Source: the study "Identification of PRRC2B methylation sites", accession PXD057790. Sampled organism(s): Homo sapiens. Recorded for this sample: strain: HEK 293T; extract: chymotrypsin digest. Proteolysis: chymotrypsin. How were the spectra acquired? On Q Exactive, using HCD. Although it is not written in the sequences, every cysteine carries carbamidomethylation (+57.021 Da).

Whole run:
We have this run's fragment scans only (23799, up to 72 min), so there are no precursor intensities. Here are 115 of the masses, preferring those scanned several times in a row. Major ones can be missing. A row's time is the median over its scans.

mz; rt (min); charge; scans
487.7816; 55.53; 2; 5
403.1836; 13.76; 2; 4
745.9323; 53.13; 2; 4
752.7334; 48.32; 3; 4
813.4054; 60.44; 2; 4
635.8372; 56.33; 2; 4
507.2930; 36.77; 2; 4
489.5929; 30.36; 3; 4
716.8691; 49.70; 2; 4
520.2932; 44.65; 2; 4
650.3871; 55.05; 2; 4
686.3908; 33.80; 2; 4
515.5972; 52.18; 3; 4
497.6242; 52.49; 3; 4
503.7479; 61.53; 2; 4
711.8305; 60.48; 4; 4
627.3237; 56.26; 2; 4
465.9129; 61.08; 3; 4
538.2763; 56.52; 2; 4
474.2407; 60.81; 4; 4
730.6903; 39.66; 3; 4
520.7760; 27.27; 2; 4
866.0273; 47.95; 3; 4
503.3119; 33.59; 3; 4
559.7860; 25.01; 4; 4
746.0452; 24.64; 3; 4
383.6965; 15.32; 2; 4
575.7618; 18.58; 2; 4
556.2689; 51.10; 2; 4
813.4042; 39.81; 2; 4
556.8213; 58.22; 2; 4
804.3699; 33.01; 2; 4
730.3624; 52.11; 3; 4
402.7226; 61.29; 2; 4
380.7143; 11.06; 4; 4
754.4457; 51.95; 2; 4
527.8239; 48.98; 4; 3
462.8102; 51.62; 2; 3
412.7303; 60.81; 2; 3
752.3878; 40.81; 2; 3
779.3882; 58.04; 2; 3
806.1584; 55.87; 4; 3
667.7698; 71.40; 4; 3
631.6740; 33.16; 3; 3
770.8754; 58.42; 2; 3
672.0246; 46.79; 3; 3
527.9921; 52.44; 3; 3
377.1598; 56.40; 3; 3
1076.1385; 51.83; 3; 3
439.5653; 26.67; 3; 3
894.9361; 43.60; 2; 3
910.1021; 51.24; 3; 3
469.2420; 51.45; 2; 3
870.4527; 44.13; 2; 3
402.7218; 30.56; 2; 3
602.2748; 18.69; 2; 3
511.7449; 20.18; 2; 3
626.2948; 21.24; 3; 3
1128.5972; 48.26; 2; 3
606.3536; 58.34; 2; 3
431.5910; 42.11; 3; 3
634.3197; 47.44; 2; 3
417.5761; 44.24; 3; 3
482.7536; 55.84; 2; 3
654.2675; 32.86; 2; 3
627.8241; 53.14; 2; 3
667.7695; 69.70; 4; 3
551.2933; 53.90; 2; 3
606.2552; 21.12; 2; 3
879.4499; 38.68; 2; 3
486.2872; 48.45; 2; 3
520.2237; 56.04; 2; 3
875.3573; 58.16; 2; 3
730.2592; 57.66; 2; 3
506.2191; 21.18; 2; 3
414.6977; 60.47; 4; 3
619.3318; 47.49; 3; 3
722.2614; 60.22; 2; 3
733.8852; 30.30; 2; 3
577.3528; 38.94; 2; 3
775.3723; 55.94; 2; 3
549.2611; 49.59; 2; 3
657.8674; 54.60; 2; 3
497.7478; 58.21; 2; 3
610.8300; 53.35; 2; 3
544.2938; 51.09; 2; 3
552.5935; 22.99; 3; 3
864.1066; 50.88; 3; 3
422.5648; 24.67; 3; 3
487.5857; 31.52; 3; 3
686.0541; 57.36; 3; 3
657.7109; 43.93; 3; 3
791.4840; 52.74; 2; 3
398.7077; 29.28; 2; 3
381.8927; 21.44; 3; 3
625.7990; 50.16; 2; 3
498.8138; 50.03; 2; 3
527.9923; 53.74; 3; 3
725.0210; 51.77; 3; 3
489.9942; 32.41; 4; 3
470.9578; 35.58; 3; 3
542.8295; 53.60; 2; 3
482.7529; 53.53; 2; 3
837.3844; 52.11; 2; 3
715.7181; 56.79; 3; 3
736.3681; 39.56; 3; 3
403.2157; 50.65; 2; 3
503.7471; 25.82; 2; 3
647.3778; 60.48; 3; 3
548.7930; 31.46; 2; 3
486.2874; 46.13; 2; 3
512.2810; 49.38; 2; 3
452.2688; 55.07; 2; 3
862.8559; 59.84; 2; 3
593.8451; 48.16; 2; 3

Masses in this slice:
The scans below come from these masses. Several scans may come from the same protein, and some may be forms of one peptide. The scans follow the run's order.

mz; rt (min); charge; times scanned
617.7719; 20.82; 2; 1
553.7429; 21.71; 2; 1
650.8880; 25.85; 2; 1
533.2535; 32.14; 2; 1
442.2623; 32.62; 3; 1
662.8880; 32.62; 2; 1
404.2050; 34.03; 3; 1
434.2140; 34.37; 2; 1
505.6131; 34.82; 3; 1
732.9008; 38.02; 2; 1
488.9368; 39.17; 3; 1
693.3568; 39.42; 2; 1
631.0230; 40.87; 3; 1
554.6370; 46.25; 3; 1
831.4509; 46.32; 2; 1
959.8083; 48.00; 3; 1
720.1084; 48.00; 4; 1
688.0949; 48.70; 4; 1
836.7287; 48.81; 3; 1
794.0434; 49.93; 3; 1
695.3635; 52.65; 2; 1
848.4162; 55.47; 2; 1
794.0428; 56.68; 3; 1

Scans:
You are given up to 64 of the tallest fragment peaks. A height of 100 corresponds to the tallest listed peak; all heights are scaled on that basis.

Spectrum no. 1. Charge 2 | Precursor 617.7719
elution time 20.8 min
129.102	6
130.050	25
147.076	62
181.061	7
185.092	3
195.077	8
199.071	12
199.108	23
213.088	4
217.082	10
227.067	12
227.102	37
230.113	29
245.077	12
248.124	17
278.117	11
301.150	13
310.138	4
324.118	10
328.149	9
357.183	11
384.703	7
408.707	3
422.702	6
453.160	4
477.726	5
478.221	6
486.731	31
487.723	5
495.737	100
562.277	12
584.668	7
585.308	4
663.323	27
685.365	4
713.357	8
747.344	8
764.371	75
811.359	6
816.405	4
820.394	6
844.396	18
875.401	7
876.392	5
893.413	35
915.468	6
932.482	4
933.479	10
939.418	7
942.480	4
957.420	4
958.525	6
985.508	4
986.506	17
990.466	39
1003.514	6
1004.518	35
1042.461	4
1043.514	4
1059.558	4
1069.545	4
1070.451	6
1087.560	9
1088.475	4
Top hit: EDPETTRQMQ (high, 99%)
Source protein: Eukaryotic translation initiation factor 3 subunit E (EIF3E, P60228)
Identified fragments: y1 147.076; y2 278.117; y4 562.277; y5 663.323; y6 764.371; y7 893.413; y8 990.466; y8++ 495.737; b2 245.077; b8 957.420; b9 1088.475; y1-NH3 130.050; y6-NH3 747.344; y7-H2O 875.401; y7-NH3 876.392; y8-H2O++ 486.731; b2-H2O 227.067; b3-H2O 324.118; b4-H2O 453.160; b7-H2O 811.359; b8-H2O 939.418; b9-H2O 1070.451; a2 217.082; internal-DP-CO 185.092; internal-PE-CO 199.108; internal-DP 213.088; internal-PE 227.102; internal-PET-H2O 310.138; internal-PET 328.149; internal-PETTRQ 713.357

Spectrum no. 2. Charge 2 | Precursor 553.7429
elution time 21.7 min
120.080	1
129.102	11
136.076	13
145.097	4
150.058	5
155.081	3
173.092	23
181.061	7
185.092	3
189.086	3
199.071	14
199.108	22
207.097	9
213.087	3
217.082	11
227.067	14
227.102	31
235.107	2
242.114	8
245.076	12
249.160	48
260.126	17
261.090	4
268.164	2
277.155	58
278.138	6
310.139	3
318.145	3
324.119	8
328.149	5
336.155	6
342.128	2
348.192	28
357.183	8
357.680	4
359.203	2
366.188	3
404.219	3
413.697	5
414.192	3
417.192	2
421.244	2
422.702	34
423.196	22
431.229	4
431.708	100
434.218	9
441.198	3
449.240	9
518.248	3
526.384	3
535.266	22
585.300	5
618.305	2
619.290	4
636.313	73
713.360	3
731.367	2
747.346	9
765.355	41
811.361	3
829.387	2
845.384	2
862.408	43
Compared with scan 1, the neutral mass is about 128.06 Da lighter. The peaks in common include scan 1's b2. Moved by the same mass: scan 1's y2 to 150.058 (y1 here), y4 to 434.218 (y3 here), y5 to 535.266 (y4 here), y6 to 636.313 (y5 here), y7 to 765.355 (y6 here).
Top hit: EDPETTRQM (high, 99%)
Source protein: Eukaryotic translation initiation factor 3 subunit E (EIF3E, P60228)
Identified fragments: y1 150.058; y3 434.218; y4 535.266; y5 636.313; y6 765.355; y7 862.408; y7++ 431.708; b2 245.076; b3 342.128; y2-NH3 261.090; y3-NH3 417.192; y5-H2O 618.305; y5-NH3 619.290; y6-H2O 747.346; y7-NH3 845.384; y7-H2O++ 422.702; y7-NH3++ 423.196; b2-H2O 227.067; b3-H2O 324.119; b7-H2O 811.361; a2 217.082; internal-DP-CO 185.092; internal-PE-CO 199.108; internal-DP 213.087; internal-PE 227.102; internal-PET-H2O 310.139; internal-PET 328.149; internal-TTR 359.203; internal-PETTR 585.300; internal-PETTRQ 713.360

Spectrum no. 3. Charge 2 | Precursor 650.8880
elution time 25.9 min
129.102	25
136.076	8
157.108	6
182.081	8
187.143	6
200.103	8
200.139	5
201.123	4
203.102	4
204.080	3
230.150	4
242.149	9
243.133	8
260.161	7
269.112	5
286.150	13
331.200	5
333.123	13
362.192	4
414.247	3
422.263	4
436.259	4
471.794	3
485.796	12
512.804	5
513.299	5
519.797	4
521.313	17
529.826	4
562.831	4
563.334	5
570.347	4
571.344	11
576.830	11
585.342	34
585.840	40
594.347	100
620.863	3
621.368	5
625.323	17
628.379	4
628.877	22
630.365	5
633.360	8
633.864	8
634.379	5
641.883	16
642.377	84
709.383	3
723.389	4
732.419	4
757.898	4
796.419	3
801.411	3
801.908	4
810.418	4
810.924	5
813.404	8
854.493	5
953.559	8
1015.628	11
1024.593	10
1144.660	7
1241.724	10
Top hit: REKRTTVVAQL (high, 99%)
Source protein: Eukaryotic translation initiation factor 3 subunit E (EIF3E, P60228)
Identified fragments: y2 260.161; y3 331.200; y9 1015.628; y10 1144.660; b2 286.150; b3 414.247; b4 570.347; b7++ 436.259; b8++ 485.796; b9++ 521.313; b10++ 585.342; y2-H2O 242.149; y2-NH3 243.133; b7-NH3 854.493; b8-NH3 953.559; b9-NH3 1024.593; b9-NH3++ 512.804; b10-NH3++ 576.830; precursor-H2O++ 641.883; precursor-NH3++ 642.377; b10++ isotope 585.840

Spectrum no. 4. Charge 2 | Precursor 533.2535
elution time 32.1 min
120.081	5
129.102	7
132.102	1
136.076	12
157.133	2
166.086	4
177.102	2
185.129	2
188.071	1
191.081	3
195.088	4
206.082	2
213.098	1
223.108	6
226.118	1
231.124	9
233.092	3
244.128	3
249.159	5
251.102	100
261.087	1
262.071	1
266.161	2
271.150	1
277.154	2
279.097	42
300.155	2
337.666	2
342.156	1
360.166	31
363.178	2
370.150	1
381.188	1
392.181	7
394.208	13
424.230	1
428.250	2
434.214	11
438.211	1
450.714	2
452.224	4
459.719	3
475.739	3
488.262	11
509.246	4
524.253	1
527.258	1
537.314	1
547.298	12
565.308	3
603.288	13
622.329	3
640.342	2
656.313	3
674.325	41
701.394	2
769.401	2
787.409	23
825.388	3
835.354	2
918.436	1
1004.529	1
Top hit: DYLADKHGF (high, 99%)
Source protein: Eukaryotic translation initiation factor 3 subunit E (EIF3E, P60228)
Identified fragments: y1 166.086; y2 223.108; y3 360.166; y4 488.262; y5 603.288; y6 674.325; y6++ 337.666; y7 787.409; y7++ 394.208; y8++ 475.739; b2 279.097; b3 392.181; b8++ 450.714; y3-H2O 342.156; y6-H2O 656.313; y7-H2O 769.401; b2-H2O 261.087; b7-H2O 825.388; a2 251.102; precursor-H2O++ 524.253; internal-LA-CO 157.133; internal-LA 185.129; internal-HG 195.088; internal-DK 244.128; internal-YL-CO 249.159; internal-KH 266.161; internal-YL 277.154; internal-LAD 300.155; internal-DKH 381.188; internal-LADK 428.250; internal-DKHG 438.211; internal-ADKH 452.224; F immonium 120.081; Y immonium 136.076

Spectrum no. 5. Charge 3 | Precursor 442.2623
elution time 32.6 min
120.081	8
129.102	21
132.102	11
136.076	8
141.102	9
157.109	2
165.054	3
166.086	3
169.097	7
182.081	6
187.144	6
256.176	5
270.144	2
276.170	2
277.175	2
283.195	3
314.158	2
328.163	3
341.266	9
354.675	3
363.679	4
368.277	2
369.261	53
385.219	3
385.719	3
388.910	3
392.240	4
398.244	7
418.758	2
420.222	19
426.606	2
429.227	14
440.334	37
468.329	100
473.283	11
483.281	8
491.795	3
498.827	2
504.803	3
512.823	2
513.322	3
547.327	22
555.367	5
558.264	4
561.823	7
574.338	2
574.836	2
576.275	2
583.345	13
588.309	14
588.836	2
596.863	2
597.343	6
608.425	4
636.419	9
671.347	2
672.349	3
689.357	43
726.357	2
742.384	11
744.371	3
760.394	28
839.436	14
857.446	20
Top hit: RVLVPATDRNAL (high, 99%)
Source protein: Eukaryotic translation initiation factor 3 subunit E (EIF3E, P60228)
Identified fragments: y1 132.102; y4 473.283; y5 588.309; y6 689.357; y7 760.394; y8 857.446; y8++ 429.227; b2 256.176; b3 369.261; b4 468.329; b5++ 283.195; b6 636.419; b9++ 504.803; b10++ 561.823; b11++ 597.343; y6-H2O 671.347; y7-H2O 742.384; y8-H2O 839.436; y8-H2O++ 420.222; b2-NH3++ 120.081; a3 341.266; a4 440.334; a6 608.425; internal-PA-CO 141.102; internal-PA 169.097; internal-PAT 270.144

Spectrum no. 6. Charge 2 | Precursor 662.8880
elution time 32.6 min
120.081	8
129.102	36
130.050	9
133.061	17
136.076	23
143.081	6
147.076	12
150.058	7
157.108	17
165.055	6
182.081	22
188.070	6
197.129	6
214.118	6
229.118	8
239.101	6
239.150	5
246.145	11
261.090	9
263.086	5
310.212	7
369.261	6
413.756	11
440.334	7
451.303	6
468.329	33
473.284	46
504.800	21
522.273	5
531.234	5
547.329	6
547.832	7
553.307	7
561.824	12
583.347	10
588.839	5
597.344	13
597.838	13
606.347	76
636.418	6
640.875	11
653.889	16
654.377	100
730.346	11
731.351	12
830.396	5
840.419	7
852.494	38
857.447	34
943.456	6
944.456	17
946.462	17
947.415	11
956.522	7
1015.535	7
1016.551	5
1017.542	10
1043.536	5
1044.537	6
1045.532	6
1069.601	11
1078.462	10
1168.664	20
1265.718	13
Same neutral mass as scan 5, in a different charge state and at about the same time. The peaks in common include that scan's b3, b4, b6, b9++, b10++, b11++, y4 and y8.
Top hit: RVLVPATDRNAL (high, 99%)
Source protein: Eukaryotic translation initiation factor 3 subunit E (EIF3E, P60228)
Identified fragments: y4 473.284; y8 857.447; y9 956.522; y10 1069.601; y11 1168.664; b3 369.261; b4 468.329; b6 636.418; b8 852.494; b9++ 504.800; b10++ 561.824; b11++ 597.344; y8-NH3 840.419; b2-NH3 239.150; b4-NH3 451.303; b10-NH3++ 553.307; a4 440.334; precursor-H2O++ 653.889; precursor-NH3++ 654.377; internal-VP 197.129; internal-LVP 310.212

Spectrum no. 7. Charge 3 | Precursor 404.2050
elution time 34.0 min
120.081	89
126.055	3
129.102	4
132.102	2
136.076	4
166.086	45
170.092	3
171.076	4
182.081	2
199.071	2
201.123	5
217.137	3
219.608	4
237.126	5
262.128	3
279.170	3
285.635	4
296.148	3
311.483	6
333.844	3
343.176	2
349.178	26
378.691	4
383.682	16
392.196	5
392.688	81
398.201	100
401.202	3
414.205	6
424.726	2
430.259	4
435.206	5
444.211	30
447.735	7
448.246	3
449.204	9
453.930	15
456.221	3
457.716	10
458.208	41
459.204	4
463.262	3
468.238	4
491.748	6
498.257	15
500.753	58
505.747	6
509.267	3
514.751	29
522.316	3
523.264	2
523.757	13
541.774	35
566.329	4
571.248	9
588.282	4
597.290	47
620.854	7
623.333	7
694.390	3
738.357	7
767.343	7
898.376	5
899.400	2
Top hit: QSTRDGRMLF (high, 99%)
Source protein: Eukaryotic translation initiation factor 3 subunit E (EIF3E, P60228)
Identified fragments: y1 166.086; y2 279.170; y5 623.333; y6 738.357; y7++ 447.735; y8++ 498.257; y9++ 541.774; b4++ 237.126; b7++ 401.202; b9++ 523.264; b2-NH3 199.071; b4-NH3 456.221; b5-NH3 571.248; b5-H2O++ 285.635; b7-H2O++ 392.196; b7-NH3++ 392.688; b8-H2O++ 457.716; b8-NH3++ 458.208; b9-NH3++ 514.751; precursor-H2O+++ 398.201; F immonium 120.081

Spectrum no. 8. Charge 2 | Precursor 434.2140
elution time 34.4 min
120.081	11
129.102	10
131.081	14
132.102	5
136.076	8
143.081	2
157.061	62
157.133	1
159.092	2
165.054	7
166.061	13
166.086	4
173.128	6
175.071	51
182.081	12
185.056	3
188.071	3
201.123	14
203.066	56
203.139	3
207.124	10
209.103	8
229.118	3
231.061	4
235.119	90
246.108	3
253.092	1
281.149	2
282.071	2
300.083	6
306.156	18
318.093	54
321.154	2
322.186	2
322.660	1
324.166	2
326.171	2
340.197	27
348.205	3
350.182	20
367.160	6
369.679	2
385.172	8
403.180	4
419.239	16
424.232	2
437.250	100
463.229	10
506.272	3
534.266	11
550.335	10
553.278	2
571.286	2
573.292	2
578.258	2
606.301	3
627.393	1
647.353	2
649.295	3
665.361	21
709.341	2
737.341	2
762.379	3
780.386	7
Top hit: SDDIPHAL (high, 99%)
Source protein: Eukaryotic translation initiation factor 3 subunit E (EIF3E, P60228)
Identified fragments: y1 132.102; y2 203.139; y3 340.197; y4 437.250; y5 550.335; y6 665.361; y7 780.386; b2 203.066; b3 318.093; y3-H2O 322.186; y4-H2O 419.239; y6-H2O 647.353; y7-H2O 762.379; b2-H2O 185.056; b3-H2O 300.083; a2 175.071; internal-DI-CO 201.123; internal-PH-CO 207.124; internal-HA 209.103; internal-DI 229.118; internal-DD 231.061; internal-PH 235.119; internal-PHA 306.156; internal-DIP 326.171; internal-IPH 348.205; internal-DIPH 463.229

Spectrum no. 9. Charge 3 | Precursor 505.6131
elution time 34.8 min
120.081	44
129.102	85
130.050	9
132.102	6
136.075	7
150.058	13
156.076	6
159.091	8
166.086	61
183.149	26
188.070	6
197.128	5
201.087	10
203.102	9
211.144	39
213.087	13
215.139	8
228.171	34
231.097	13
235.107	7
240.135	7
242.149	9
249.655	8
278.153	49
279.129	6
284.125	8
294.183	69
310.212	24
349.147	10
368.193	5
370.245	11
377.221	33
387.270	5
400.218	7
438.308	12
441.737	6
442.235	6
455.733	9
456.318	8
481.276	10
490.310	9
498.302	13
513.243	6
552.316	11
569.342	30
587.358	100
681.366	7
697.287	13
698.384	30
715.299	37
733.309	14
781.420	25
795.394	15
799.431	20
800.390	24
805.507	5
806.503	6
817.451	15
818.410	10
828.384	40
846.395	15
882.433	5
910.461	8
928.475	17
Top hit: KQLQAETEPIVKM (high, 99%)
Source protein: Eukaryotic translation initiation factor 3 subunit E (EIF3E, P60228)
Identified fragments: y1 150.058; y2 278.153; y3 377.221; y4 490.310; y5 587.358; y5++ 294.183; y7 817.451; b3 370.245; b4 498.302; b4++ 249.655; b5 569.342; b6 698.384; b7 799.431; b7++ 400.218; b8 928.475; b2-NH3 240.135; b2-H2O++ 120.081; b4-NH3 481.276; b5-NH3 552.316; b7-H2O 781.420; b8-H2O 910.461; b8-H2O++ 455.733; internal-PI-CO 183.149; internal-AE 201.087; internal-ET-CO 203.102; internal-PI 211.144; internal-ET-H2O 213.087; internal-VK 228.171; internal-ET 231.097; internal-QL 242.149; internal-PIV 310.212; internal-PIVK 438.308

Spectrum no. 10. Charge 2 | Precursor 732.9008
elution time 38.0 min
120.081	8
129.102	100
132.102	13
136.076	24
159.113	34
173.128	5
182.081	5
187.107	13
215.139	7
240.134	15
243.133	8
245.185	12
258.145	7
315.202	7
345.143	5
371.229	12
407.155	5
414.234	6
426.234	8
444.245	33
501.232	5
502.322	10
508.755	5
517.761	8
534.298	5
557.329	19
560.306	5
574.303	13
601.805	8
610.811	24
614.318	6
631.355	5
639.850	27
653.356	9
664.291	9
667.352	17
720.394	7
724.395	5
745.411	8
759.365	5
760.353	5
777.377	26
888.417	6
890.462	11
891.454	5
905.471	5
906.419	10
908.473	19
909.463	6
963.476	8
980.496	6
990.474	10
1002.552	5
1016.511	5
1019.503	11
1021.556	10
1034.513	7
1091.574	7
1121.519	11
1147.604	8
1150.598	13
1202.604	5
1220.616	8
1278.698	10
Top hit: SVKEIYNEKELL (high, 99%)
Source protein: Eukaryotic translation initiation factor 3 subunit E (EIF3E, P60228)
Identified fragments: y1 132.102; y2 245.185; y4 502.322; y6 745.411; y7 908.473; y8 1021.556; y9 1150.598; y10 1278.698; y10++ 639.850; b2 187.107; b3 315.202; b4 444.245; b5 557.329; b6 720.394; b8 963.476; b9 1091.574; b10 1220.616; b10++ 610.811; b11++ 667.352; y7-H2O 890.462; y7-NH3 891.454; b4-H2O 426.234; b10-H2O 1202.604; b10-H2O++ 601.805; a2 159.113; internal-EI-CO 215.139; internal-KE-H2O 240.134; internal-EI 243.133; internal-KE 258.145; internal-KEI 371.229; internal-YNE 407.155; internal-NEKE 501.232; Y immonium 136.076

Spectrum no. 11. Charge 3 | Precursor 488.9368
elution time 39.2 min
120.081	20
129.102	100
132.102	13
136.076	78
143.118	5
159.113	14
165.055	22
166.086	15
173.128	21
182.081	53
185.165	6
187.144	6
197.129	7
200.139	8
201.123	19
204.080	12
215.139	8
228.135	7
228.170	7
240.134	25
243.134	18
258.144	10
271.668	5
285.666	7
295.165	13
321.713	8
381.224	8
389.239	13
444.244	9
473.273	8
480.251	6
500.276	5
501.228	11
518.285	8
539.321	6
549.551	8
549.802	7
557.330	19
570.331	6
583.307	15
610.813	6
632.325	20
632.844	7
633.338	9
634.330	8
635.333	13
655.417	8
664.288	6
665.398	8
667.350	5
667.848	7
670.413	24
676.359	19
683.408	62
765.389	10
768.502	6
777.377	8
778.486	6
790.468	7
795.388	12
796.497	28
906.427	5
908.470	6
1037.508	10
Top hit: LSVKEIYNEKEL (high, 99%)
Source protein: Eukaryotic translation initiation factor 3 subunit E (EIF3E, P60228)
Identified fragments: y1 132.102; y3 389.239; y4 518.285; y5 632.325; y6 795.388; y7 908.470; y8 1037.508; y9++ 583.307; y10++ 632.844; y11++ 676.359; b2 201.123; b5 557.330; b6 670.413; b11++ 667.350; y2-H2O 243.134; y4-H2O 500.276; y6-H2O 777.377; y11-NH3++ 667.848; b5-H2O 539.321; a2 173.128; internal-SVKE 444.244; internal-NEKE 501.228; Y immonium 136.076

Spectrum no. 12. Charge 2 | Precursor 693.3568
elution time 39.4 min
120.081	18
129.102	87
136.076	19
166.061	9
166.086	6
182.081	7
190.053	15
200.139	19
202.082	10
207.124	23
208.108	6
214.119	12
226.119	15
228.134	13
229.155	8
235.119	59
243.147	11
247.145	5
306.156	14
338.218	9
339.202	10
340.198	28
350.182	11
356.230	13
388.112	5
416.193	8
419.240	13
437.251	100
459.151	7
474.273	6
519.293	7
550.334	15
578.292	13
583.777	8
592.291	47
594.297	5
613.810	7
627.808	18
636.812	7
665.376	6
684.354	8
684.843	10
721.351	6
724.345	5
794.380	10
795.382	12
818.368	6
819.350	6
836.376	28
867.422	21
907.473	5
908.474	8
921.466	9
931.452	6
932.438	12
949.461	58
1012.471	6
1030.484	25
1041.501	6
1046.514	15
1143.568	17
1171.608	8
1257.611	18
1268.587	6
Relative to scan 8, the neutral mass is about 518.29 Da heavier. The peaks in common include that scan's y3, y4 and y5. Moved by the same mass: scan 8's b2 to 721.351 (b6 here), b3 to 836.376 (b7 here).
Top hit: KNLYSDDIPHAL (high, 99%)
Source protein: Eukaryotic translation initiation factor 3 subunit E (EIF3E, P60228)
Identified fragments: y3 340.198; y4 437.251; y5 550.334; y8 867.422; y9 1030.484; y10 1143.568; y11 1257.611; b2 243.147; b3 356.230; b4 519.293; b6 721.351; b7 836.376; b8 949.461; b9 1046.514; b10++ 592.291; b11++ 627.808; y4-H2O 419.240; y9-H2O 1012.471; b2-NH3 226.119; b3-H2O 338.218; b3-NH3 339.202; b7-H2O 818.368; b7-NH3 819.350; b8-H2O 931.452; b8-NH3 932.438; b10-NH3++ 583.777; a8 921.466; precursor-H2O++ 684.354; precursor-NH3++ 684.843; internal-NL-CO 200.139; internal-PH-CO 207.124; internal-NL 228.134; internal-PH 235.119; internal-PHA 306.156; Y immonium 136.076

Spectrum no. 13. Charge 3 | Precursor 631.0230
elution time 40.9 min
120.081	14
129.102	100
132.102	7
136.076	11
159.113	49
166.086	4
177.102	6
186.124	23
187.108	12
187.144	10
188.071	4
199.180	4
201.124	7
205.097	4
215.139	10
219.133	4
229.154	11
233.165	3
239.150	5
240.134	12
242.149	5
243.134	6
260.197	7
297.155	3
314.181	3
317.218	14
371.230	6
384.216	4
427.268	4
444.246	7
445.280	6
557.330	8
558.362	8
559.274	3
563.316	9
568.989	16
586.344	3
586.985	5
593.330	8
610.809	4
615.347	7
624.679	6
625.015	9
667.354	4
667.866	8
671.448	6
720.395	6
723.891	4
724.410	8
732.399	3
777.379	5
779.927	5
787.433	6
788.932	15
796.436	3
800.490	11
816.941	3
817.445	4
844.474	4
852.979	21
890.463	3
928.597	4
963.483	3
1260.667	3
Compared with scan 10, the neutral mass is about 426.26 Da heavier. Recurring here: that scan's b2, b4, b5, b6, b8, b10++, b11++ and y1. Shifted by that mass, divided by the ion's charge: that scan's y2 to 671.448 (y6 here), y10++ to 852.979 (y14++ here).
Top hit: SVKEIYNEKELLQGKL (high, 99%)
Source protein: Eukaryotic translation initiation factor 3 subunit E (EIF3E, P60228)
Identified fragments: y1 132.102; y2 260.197; y3 317.218; y3++ 159.113; y4 445.280; y5 558.362; y6 671.448; y7 800.490; y10++ 586.344; y11++ 667.866; y12++ 724.410; y13++ 788.932; y14++ 852.979; y14+++ 568.989; b2 187.108; b4 444.246; b5 557.330; b6 720.395; b8 963.483; b10++ 610.809; b11++ 667.354; b12++ 723.891; y4-H2O 427.268; y13-H2O++ 779.927; y14-NH3++ 844.474; precursor-H2O+++ 625.015; internal-GK 186.124; internal-EI-CO 215.139; internal-LQ 242.149; internal-EI 243.134; internal-QGK 314.181; internal-KEI 371.230; Y immonium 136.076

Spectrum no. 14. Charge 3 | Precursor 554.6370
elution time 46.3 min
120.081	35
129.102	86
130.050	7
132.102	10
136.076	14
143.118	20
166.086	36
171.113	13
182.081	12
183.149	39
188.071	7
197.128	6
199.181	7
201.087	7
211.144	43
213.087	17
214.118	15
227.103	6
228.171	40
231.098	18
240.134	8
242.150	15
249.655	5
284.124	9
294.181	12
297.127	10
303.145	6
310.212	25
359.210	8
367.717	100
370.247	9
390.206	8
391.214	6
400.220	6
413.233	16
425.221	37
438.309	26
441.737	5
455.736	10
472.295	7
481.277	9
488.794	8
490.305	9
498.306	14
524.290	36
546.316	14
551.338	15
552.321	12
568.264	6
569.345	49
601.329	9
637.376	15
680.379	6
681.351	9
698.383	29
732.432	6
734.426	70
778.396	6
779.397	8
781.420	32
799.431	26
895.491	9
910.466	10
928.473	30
Against scan 9, the neutral mass is about 147.07 Da heavier. Recurring here: that scan's b3, b4, b4++, b5, b6, b7, b7++ and b8. Moved by the same mass: that scan's y1 to 297.127 (y2 here), y2 to 425.221 (y3 here), y3 to 524.290 (y4 here), y4 to 637.376 (y5 here), y5 to 734.426 (y6 here).
Top hit: KQLQAETEPIVKMF (high, 99%)
Source protein: Eukaryotic translation initiation factor 3 subunit E (EIF3E, P60228)
Identified fragments: y1 166.086; y2 297.127; y3 425.221; y4 524.290; y5 637.376; y6 734.426; y6++ 367.717; b3 370.247; b4 498.306; b4++ 249.655; b5 569.345; b6 698.383; b7 799.431; b7++ 400.220; b8 928.473; b2-NH3 240.134; b2-H2O++ 120.081; b4-NH3 481.277; b5-NH3 552.321; b6-H2O 680.379; b6-NH3 681.351; b7-H2O 781.420; b7-H2O++ 391.214; b8-H2O 910.466; b8-H2O++ 455.736; internal-PI-CO 183.149; internal-AE 201.087; internal-PI 211.144; internal-ET-H2O 213.087; internal-EP 227.103; internal-VK 228.171; internal-ET 231.098; internal-QL 242.150; internal-PIV 310.212; internal-VKM 359.210; internal-PIVK 438.309; internal-IVKM 472.295

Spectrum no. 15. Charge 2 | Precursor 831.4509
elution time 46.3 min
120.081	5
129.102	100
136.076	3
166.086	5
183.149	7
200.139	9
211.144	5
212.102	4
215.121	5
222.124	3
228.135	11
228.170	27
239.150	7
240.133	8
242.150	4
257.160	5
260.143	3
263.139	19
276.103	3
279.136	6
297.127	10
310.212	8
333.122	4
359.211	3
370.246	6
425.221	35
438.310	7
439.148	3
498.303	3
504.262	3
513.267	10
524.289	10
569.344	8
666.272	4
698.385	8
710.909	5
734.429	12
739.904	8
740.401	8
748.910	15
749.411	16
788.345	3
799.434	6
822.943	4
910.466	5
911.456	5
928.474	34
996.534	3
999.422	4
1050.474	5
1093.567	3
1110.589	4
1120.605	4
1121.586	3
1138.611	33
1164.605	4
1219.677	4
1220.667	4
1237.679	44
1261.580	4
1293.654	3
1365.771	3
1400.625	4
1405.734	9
The same neutral mass as scan 14, at another charge and at about the same time. The peaks in common include that scan's b6, b7, b8, y1, y2, y3, y4 and y6.
Top hit: KQLQAETEPIVKMF (high, 99%)
Source protein: Eukaryotic translation initiation factor 3 subunit E (EIF3E, P60228)
Identified fragments: y1 166.086; y2 297.127; y3 425.221; y4 524.289; y6 734.429; y9 1093.567; y10 1164.605; y12 1405.734; b2 257.160; b3 370.246; b4 498.303; b5 569.344; b6 698.385; b7 799.434; b8 928.474; b9++ 513.267; b10 1138.611; b11 1237.679; b12 1365.771; b13++ 748.910; b2-H2O 239.150; b2-NH3 240.133; b8-H2O 910.466; b8-NH3 911.456; b9-H2O++ 504.262; b10-H2O 1120.605; b10-NH3 1121.586; b11-H2O 1219.677; b11-NH3 1220.667; b13-H2O++ 739.904; b13-NH3++ 740.401; precursor-NH3++ 822.943; internal-PI-CO 183.149; internal-PI 211.144; internal-VK 228.170; internal-QL 242.150; internal-KM 260.143; internal-PIV 310.212; internal-VKM 359.211; internal-PIVK 438.310; F immonium 120.081; b13++ isotope 749.411

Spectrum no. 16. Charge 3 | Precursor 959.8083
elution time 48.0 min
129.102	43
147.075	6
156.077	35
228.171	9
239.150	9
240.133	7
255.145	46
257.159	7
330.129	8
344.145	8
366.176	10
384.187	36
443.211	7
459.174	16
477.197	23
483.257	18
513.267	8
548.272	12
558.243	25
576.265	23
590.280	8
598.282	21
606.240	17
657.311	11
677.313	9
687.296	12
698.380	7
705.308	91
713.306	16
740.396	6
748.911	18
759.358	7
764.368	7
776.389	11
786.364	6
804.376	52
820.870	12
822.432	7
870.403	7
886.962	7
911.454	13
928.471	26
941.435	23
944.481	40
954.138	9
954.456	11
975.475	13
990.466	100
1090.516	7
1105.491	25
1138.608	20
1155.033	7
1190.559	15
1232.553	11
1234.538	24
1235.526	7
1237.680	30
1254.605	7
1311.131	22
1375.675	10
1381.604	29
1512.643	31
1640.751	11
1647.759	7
Against scan 14, this peptide measures about 1215.51 Da heavier. Recurring here: scan 14's b6 and b8. Moved by the same mass, divided by the ion's charge: scan 14's y1 to 1381.604 (y11 here), y2 to 1512.643 (y12 here), y3 to 1640.751 (y13 here), y6++ to 975.475 (y16++ here).
Top hit: KQLQAETEPIVKMFEDPETTRQMQ (high, 99%)
Source protein: Eukaryotic translation initiation factor 3 subunit E (EIF3E, P60228)
Identified fragments: y1 147.075; y6 764.368; y8 990.466; y9 1105.491; y10 1234.538; y11 1381.604; y12 1512.643; y13 1640.751; y13++ 820.870; y14++ 870.403; y16++ 975.475; y18++ 1090.516; y19++ 1155.033; y20++ 1190.559; y21++ 1254.605; y22++ 1311.131; b2 257.159; b6 698.380; b8 928.471; b9++ 513.267; b10 1138.608; b11 1237.680; b13++ 748.911; b14++ 822.432; b15++ 886.962; b16++ 944.481; b2-H2O 239.150; b2-NH3 240.133; b8-NH3 911.454; b13-NH3++ 740.396; precursor-NH3+++ 954.138; internal-VK 228.171

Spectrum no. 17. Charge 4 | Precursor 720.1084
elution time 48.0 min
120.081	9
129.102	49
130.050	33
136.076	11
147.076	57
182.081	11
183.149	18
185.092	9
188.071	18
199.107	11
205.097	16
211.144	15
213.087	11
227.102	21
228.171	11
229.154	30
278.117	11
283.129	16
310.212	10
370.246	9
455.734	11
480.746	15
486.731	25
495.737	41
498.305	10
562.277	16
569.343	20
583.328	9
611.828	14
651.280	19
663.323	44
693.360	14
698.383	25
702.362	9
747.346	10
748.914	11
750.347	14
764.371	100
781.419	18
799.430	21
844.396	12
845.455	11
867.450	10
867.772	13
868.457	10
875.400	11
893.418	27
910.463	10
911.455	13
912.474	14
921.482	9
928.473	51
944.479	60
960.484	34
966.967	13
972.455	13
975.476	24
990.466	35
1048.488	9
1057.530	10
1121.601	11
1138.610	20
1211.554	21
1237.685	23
Same neutral mass as scan 16, at another charge and at about the same time. Recurring here: scan 16's b10, b11, b13++, b16++, y1, y6, y8 and y16++.
Top hit: KQLQAETEPIVKMFEDPETTRQMQ (high, 99%)
Source protein: Eukaryotic translation initiation factor 3 subunit E (EIF3E, P60228)
Identified fragments: y1 147.076; y2 278.117; y4 562.277; y5 663.323; y6 764.371; y7 893.418; y8 990.466; y8++ 495.737; y16++ 975.476; b3 370.246; b4 498.305; b5 569.343; b6 698.383; b7 799.430; b8 928.473; b10 1138.610; b11 1237.685; b13++ 748.914; b16++ 944.479; b18++ 1057.530; y1-NH3 130.050; y6-NH3 747.346; y7-H2O 875.400; y8-H2O 972.455; y8-H2O++ 486.731; y16-NH3++ 966.967; b2-H2O++ 120.081; b7-H2O 781.419; b8-H2O 910.463; b8-NH3 911.455; b8-H2O++ 455.734; internal-PI-CO 183.149; internal-DP-CO 185.092; internal-EP-CO 199.107; internal-PI 211.144; internal-DP 213.087; internal-EP 227.102; internal-VK 228.171; internal-PIV 310.212

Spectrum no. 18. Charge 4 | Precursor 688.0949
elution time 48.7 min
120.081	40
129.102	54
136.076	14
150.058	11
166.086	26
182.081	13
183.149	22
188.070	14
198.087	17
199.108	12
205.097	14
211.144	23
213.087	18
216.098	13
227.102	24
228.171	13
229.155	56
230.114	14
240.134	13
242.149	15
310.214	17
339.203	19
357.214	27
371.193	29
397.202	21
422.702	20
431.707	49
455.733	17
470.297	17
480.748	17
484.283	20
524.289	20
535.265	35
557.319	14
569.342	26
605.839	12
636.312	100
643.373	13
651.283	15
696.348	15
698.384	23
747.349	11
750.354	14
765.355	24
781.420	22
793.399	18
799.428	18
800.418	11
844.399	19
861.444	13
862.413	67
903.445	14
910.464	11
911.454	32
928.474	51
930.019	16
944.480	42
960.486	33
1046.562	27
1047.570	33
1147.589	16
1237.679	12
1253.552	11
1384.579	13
Against scan 16, this peptide measures about 128.05 Da lighter. Recurring here: that scan's b6, b8, b11 and b16++. Shifted by that mass, divided by the ion's charge: that scan's y6 to 636.312 (y5 here), y8 to 862.413 (y7 here), y11 to 1253.552 (y10 here), y12 to 1384.579 (y11 here), y16++ to 911.454 (y15++ here).
Top hit: KQLQAETEPIVKMFEDPETTRQM (high, 99%)
Source protein: Eukaryotic translation initiation factor 3 subunit E (EIF3E, P60228)
Identified fragments: y1 150.058; y4 535.265; y5 636.312; y6 765.355; y7 862.413; y7++ 431.707; y10 1253.552; y11 1384.579; y15++ 911.454; b5 569.342; b6 698.384; b7 799.428; b8 928.474; b11 1237.679; b16++ 944.480; y6-H2O 747.349; y7-H2O 844.399; y7-H2O++ 422.702; b2-NH3 240.134; b2-H2O++ 120.081; b7-H2O 781.420; b8-H2O 910.464; b8-H2O++ 455.733; internal-PI-CO 183.149; internal-EP-CO 199.108; internal-PI 211.144; internal-DP 213.087; internal-EP 227.102; internal-VK 228.171; internal-QL 242.149; internal-PIV 310.214

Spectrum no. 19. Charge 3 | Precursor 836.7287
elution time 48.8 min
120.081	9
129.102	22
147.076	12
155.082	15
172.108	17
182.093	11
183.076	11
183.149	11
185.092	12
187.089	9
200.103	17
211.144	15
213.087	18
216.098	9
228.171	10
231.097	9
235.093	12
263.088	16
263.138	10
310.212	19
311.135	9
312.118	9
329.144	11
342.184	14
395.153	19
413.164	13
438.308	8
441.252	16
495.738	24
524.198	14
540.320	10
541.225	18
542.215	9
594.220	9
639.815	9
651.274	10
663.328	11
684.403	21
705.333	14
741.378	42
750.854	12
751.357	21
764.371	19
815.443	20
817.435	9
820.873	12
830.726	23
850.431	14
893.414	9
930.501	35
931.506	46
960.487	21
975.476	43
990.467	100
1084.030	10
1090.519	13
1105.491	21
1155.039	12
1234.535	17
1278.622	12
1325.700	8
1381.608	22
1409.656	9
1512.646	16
Relative to scan 16, the neutral mass is about 369.24 Da lighter. The peaks in common include that scan's y9, y10, y11, y12, y13++, y16++, y18++ and y19++. Shifted by that mass: that scan's b6 to 329.144 (b3 here).
Top hit: QAETEPIVKMFEDPETTRQMQ (high, 99%)
Source protein: Eukaryotic translation initiation factor 3 subunit E (EIF3E, P60228)
Identified fragments: y1 147.076; y5 663.328; y6 764.371; y7 893.414; y8 990.467; y8++ 495.738; y9 1105.491; y10 1234.535; y11 1381.608; y12 1512.646; y13++ 820.873; y16++ 975.476; y18++ 1090.519; y19++ 1155.039; b2 200.103; b3 329.144; b2-H2O 182.093; b2-NH3 183.076; b3-H2O 311.135; b3-NH3 312.118; b4-NH3 413.164; b5-H2O 541.225; b7-H2O 751.357; b8-H2O 850.431; b13-H2O++ 750.854; a2 172.108; precursor-H2O+++ 830.726; internal-PI-CO 183.149; internal-DP-CO 185.092; internal-PI 211.144; internal-DP 213.087; internal-VK 228.171; internal-ET 231.097; internal-PIV 310.212; internal-PIVK 438.308; F immonium 120.081

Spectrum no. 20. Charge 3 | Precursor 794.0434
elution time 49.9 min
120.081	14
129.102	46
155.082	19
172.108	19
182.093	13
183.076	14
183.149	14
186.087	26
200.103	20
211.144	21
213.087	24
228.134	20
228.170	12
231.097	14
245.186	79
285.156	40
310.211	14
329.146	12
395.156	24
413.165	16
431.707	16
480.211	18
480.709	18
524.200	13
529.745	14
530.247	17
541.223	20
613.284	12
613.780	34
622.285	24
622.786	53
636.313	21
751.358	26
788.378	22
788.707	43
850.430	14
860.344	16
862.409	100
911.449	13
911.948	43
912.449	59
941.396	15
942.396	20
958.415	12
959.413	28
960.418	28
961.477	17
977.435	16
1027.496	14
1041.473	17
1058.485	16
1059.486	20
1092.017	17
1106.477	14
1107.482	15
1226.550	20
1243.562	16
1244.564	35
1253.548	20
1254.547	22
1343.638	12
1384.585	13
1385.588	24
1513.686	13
Compared with scan 19, the neutral mass is about 128.06 Da lighter. The peaks in common include scan 19's b2 and b3. Shifted by that mass, divided by the ion's charge: scan 19's y6 to 636.313 (y5 here), y8 to 862.409 (y7 here), y8++ to 431.707 (y7++ here), y9 to 977.435 (y8 here), y10 to 1106.477 (y9 here).
Top hit: QAETEPIVKMFEDPETTRQM (fairly high, 90%)
Source protein: Eukaryotic translation initiation factor 3 subunit E (EIF3E, P60228)
Identified fragments: y5 636.313; y7 862.409; y7++ 431.707; y8 977.435; y9 1106.477; y10 1253.548; y11 1384.585; y15++ 911.449; b2 200.103; b3 329.146; y8-NH3++ 480.709; b2-H2O 182.093; b2-NH3 183.076; b4-NH3 413.165; b5-H2O 541.223; b7-H2O 751.358; b8-H2O 850.430; a2 172.108; internal-PIV 310.211; F immonium 120.081; y9 isotope 1107.482; y10 isotope 1254.547

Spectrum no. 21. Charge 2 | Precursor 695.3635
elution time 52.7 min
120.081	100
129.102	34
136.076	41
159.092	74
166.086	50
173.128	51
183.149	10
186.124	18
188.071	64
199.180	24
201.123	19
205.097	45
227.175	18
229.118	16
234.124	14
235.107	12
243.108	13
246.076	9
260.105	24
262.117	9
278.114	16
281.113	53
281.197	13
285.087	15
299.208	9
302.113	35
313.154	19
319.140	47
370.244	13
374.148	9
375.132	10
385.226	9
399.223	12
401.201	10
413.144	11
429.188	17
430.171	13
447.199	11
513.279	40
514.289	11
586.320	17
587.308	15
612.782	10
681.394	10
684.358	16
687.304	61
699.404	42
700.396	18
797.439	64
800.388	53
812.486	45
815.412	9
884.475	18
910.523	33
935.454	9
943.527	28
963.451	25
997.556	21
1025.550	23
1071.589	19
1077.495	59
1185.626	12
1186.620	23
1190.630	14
Top hit: GKLASEILMQNW (high, 99%)
Source protein: Eukaryotic translation initiation factor 3 subunit E (EIF3E, P60228)
Identified fragments: y1 205.097; y2 319.140; y3 447.199; b2 186.124; b3 299.208; b4 370.244; b6 586.320; b7 699.404; b8 812.486; b9 943.527; b10 1071.589; b11 1185.626; y2-NH3 302.113; y3-H2O 429.188; y3-NH3 430.171; b3-H2O 281.197; b7-H2O 681.394; internal-MQN 374.148; internal-LASE 401.201; W immonium 159.092

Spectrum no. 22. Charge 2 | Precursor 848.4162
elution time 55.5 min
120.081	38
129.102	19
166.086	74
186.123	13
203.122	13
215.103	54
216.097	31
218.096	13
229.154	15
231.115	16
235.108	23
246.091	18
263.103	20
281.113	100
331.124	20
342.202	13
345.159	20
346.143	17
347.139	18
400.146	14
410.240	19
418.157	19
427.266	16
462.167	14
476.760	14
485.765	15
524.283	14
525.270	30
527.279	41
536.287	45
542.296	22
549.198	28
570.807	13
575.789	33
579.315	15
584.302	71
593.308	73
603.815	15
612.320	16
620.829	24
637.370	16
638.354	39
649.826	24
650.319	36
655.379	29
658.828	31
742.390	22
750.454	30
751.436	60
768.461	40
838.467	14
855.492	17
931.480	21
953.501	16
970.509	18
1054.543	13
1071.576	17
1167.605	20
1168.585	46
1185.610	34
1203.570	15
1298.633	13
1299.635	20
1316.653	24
Top hit: QGKLDLLSDTNMVDF (high, 99%)
Source protein: Eukaryotic translation initiation factor 3 subunit E (EIF3E, P60228)
Identified fragments: y1 166.086; y2 281.113; b4 427.266; b5 542.296; b6 655.379; b7 768.461; b8 855.492; b9++ 485.765; b10 1071.576; b10++ 536.287; b11 1185.610; b11++ 593.308; b12 1316.653; b12++ 658.828; y2-H2O 263.103; b4-NH3 410.240; b5-H2O 524.283; b5-NH3 525.270; b6-H2O 637.370; b6-NH3 638.354; b7-H2O 750.454; b7-NH3 751.436; b8-NH3 838.467; b9-NH3 953.501; b9-H2O++ 476.760; b10-NH3 1054.543; b10-H2O++ 527.279; b11-H2O 1167.605; b11-NH3 1168.585; b11-H2O++ 584.302; b12-H2O 1298.633; b12-NH3 1299.635; b12-H2O++ 649.826; b12-NH3++ 650.319; internal-GK 186.123; internal-MV-CO 203.122; internal-VD 215.103; internal-TN 216.097; internal-NM-CO 218.096; internal-MV 231.115; internal-NM 246.091; internal-DTN 331.124; internal-LDL 342.202; internal-NMV 345.159; internal-MVD 346.143; internal-TNM 347.139; internal-SDTN 418.157; internal-DTNM 462.167; F immonium 120.081

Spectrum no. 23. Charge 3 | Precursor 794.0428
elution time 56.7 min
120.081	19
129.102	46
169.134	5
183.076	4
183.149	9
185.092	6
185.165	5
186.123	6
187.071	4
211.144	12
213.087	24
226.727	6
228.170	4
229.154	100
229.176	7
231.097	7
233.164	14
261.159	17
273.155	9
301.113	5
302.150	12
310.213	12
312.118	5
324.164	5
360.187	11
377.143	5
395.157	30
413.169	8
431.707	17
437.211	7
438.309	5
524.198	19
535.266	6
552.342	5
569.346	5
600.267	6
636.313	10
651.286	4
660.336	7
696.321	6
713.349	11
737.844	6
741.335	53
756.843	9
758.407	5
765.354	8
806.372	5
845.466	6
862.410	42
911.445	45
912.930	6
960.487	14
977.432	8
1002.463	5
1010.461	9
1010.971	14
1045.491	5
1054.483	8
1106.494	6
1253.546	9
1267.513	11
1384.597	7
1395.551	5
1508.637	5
Same precursor as scan 20, but 7 min later. The peaks in common include scan 20's y5, y7, y7++, y8, y10, y11 and y15++.
Top hit: QAETEPIVKMFEDPETTRQM (high, 99%)
Source protein: Eukaryotic translation initiation factor 3 subunit E (EIF3E, P60228)
Identified fragments: y4 535.266; y5 636.313; y6 765.354; y7 862.410; y7++ 431.707; y8 977.432; y10 1253.546; y11 1384.597; y12++ 756.843; y13++ 806.372; y15++ 911.445; b2-NH3 183.076; b3-NH3 312.118; b4-NH3 413.169; internal-PIV 310.213; internal-PIVK 438.309; internal-PIVKM 569.346; F immonium 120.081

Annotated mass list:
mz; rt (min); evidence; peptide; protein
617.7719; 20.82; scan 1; EDPETTRQMQ; EIF3E
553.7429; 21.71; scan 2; EDPETTRQM; EIF3E
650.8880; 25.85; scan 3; REKRTTVVAQL; EIF3E
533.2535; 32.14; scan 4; DYLADKHGF; EIF3E
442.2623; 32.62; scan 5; RVLVPATDRNAL; EIF3E
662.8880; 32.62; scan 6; RVLVPATDRNAL; EIF3E
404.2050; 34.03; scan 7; QSTRDGRMLF; EIF3E
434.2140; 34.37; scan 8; SDDIPHAL; EIF3E
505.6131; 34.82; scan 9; KQLQAETEPIVKM; EIF3E
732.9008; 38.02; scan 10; SVKEIYNEKELL; EIF3E
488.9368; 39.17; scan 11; LSVKEIYNEKEL; EIF3E
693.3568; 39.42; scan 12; KNLYSDDIPHAL; EIF3E
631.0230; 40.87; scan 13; SVKEIYNEKELLQGKL; EIF3E
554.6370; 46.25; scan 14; KQLQAETEPIVKMF; EIF3E
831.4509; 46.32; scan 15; KQLQAETEPIVKMF; EIF3E
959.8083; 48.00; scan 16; KQLQAETEPIVKMFEDPETTRQMQ; EIF3E
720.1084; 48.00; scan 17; KQLQAETEPIVKMFEDPETTRQMQ; EIF3E
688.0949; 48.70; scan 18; KQLQAETEPIVKMFEDPETTRQM; EIF3E
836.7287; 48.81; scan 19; QAETEPIVKMFEDPETTRQMQ; EIF3E
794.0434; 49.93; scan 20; QAETEPIVKMFEDPETTRQM; EIF3E
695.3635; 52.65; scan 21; GKLASEILMQNW; EIF3E
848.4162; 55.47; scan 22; QGKLDLLSDTNMVDF; EIF3E
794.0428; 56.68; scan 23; QAETEPIVKMFEDPETTRQM; EIF3E

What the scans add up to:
- Scans 1, 2, 3, 4, 5, 6, 7, 8, 9, 10, 11, 12, 13, 14, 15, 16, 17, 18, 19, 20, 21, 22 and 23: 19 peptides of Eukaryotic translation initiation factor 3 subunit E (EIF3E, P60228). These scans cover residues 26-53, 59-123, 155-166 and 171-182 of its 445 residues.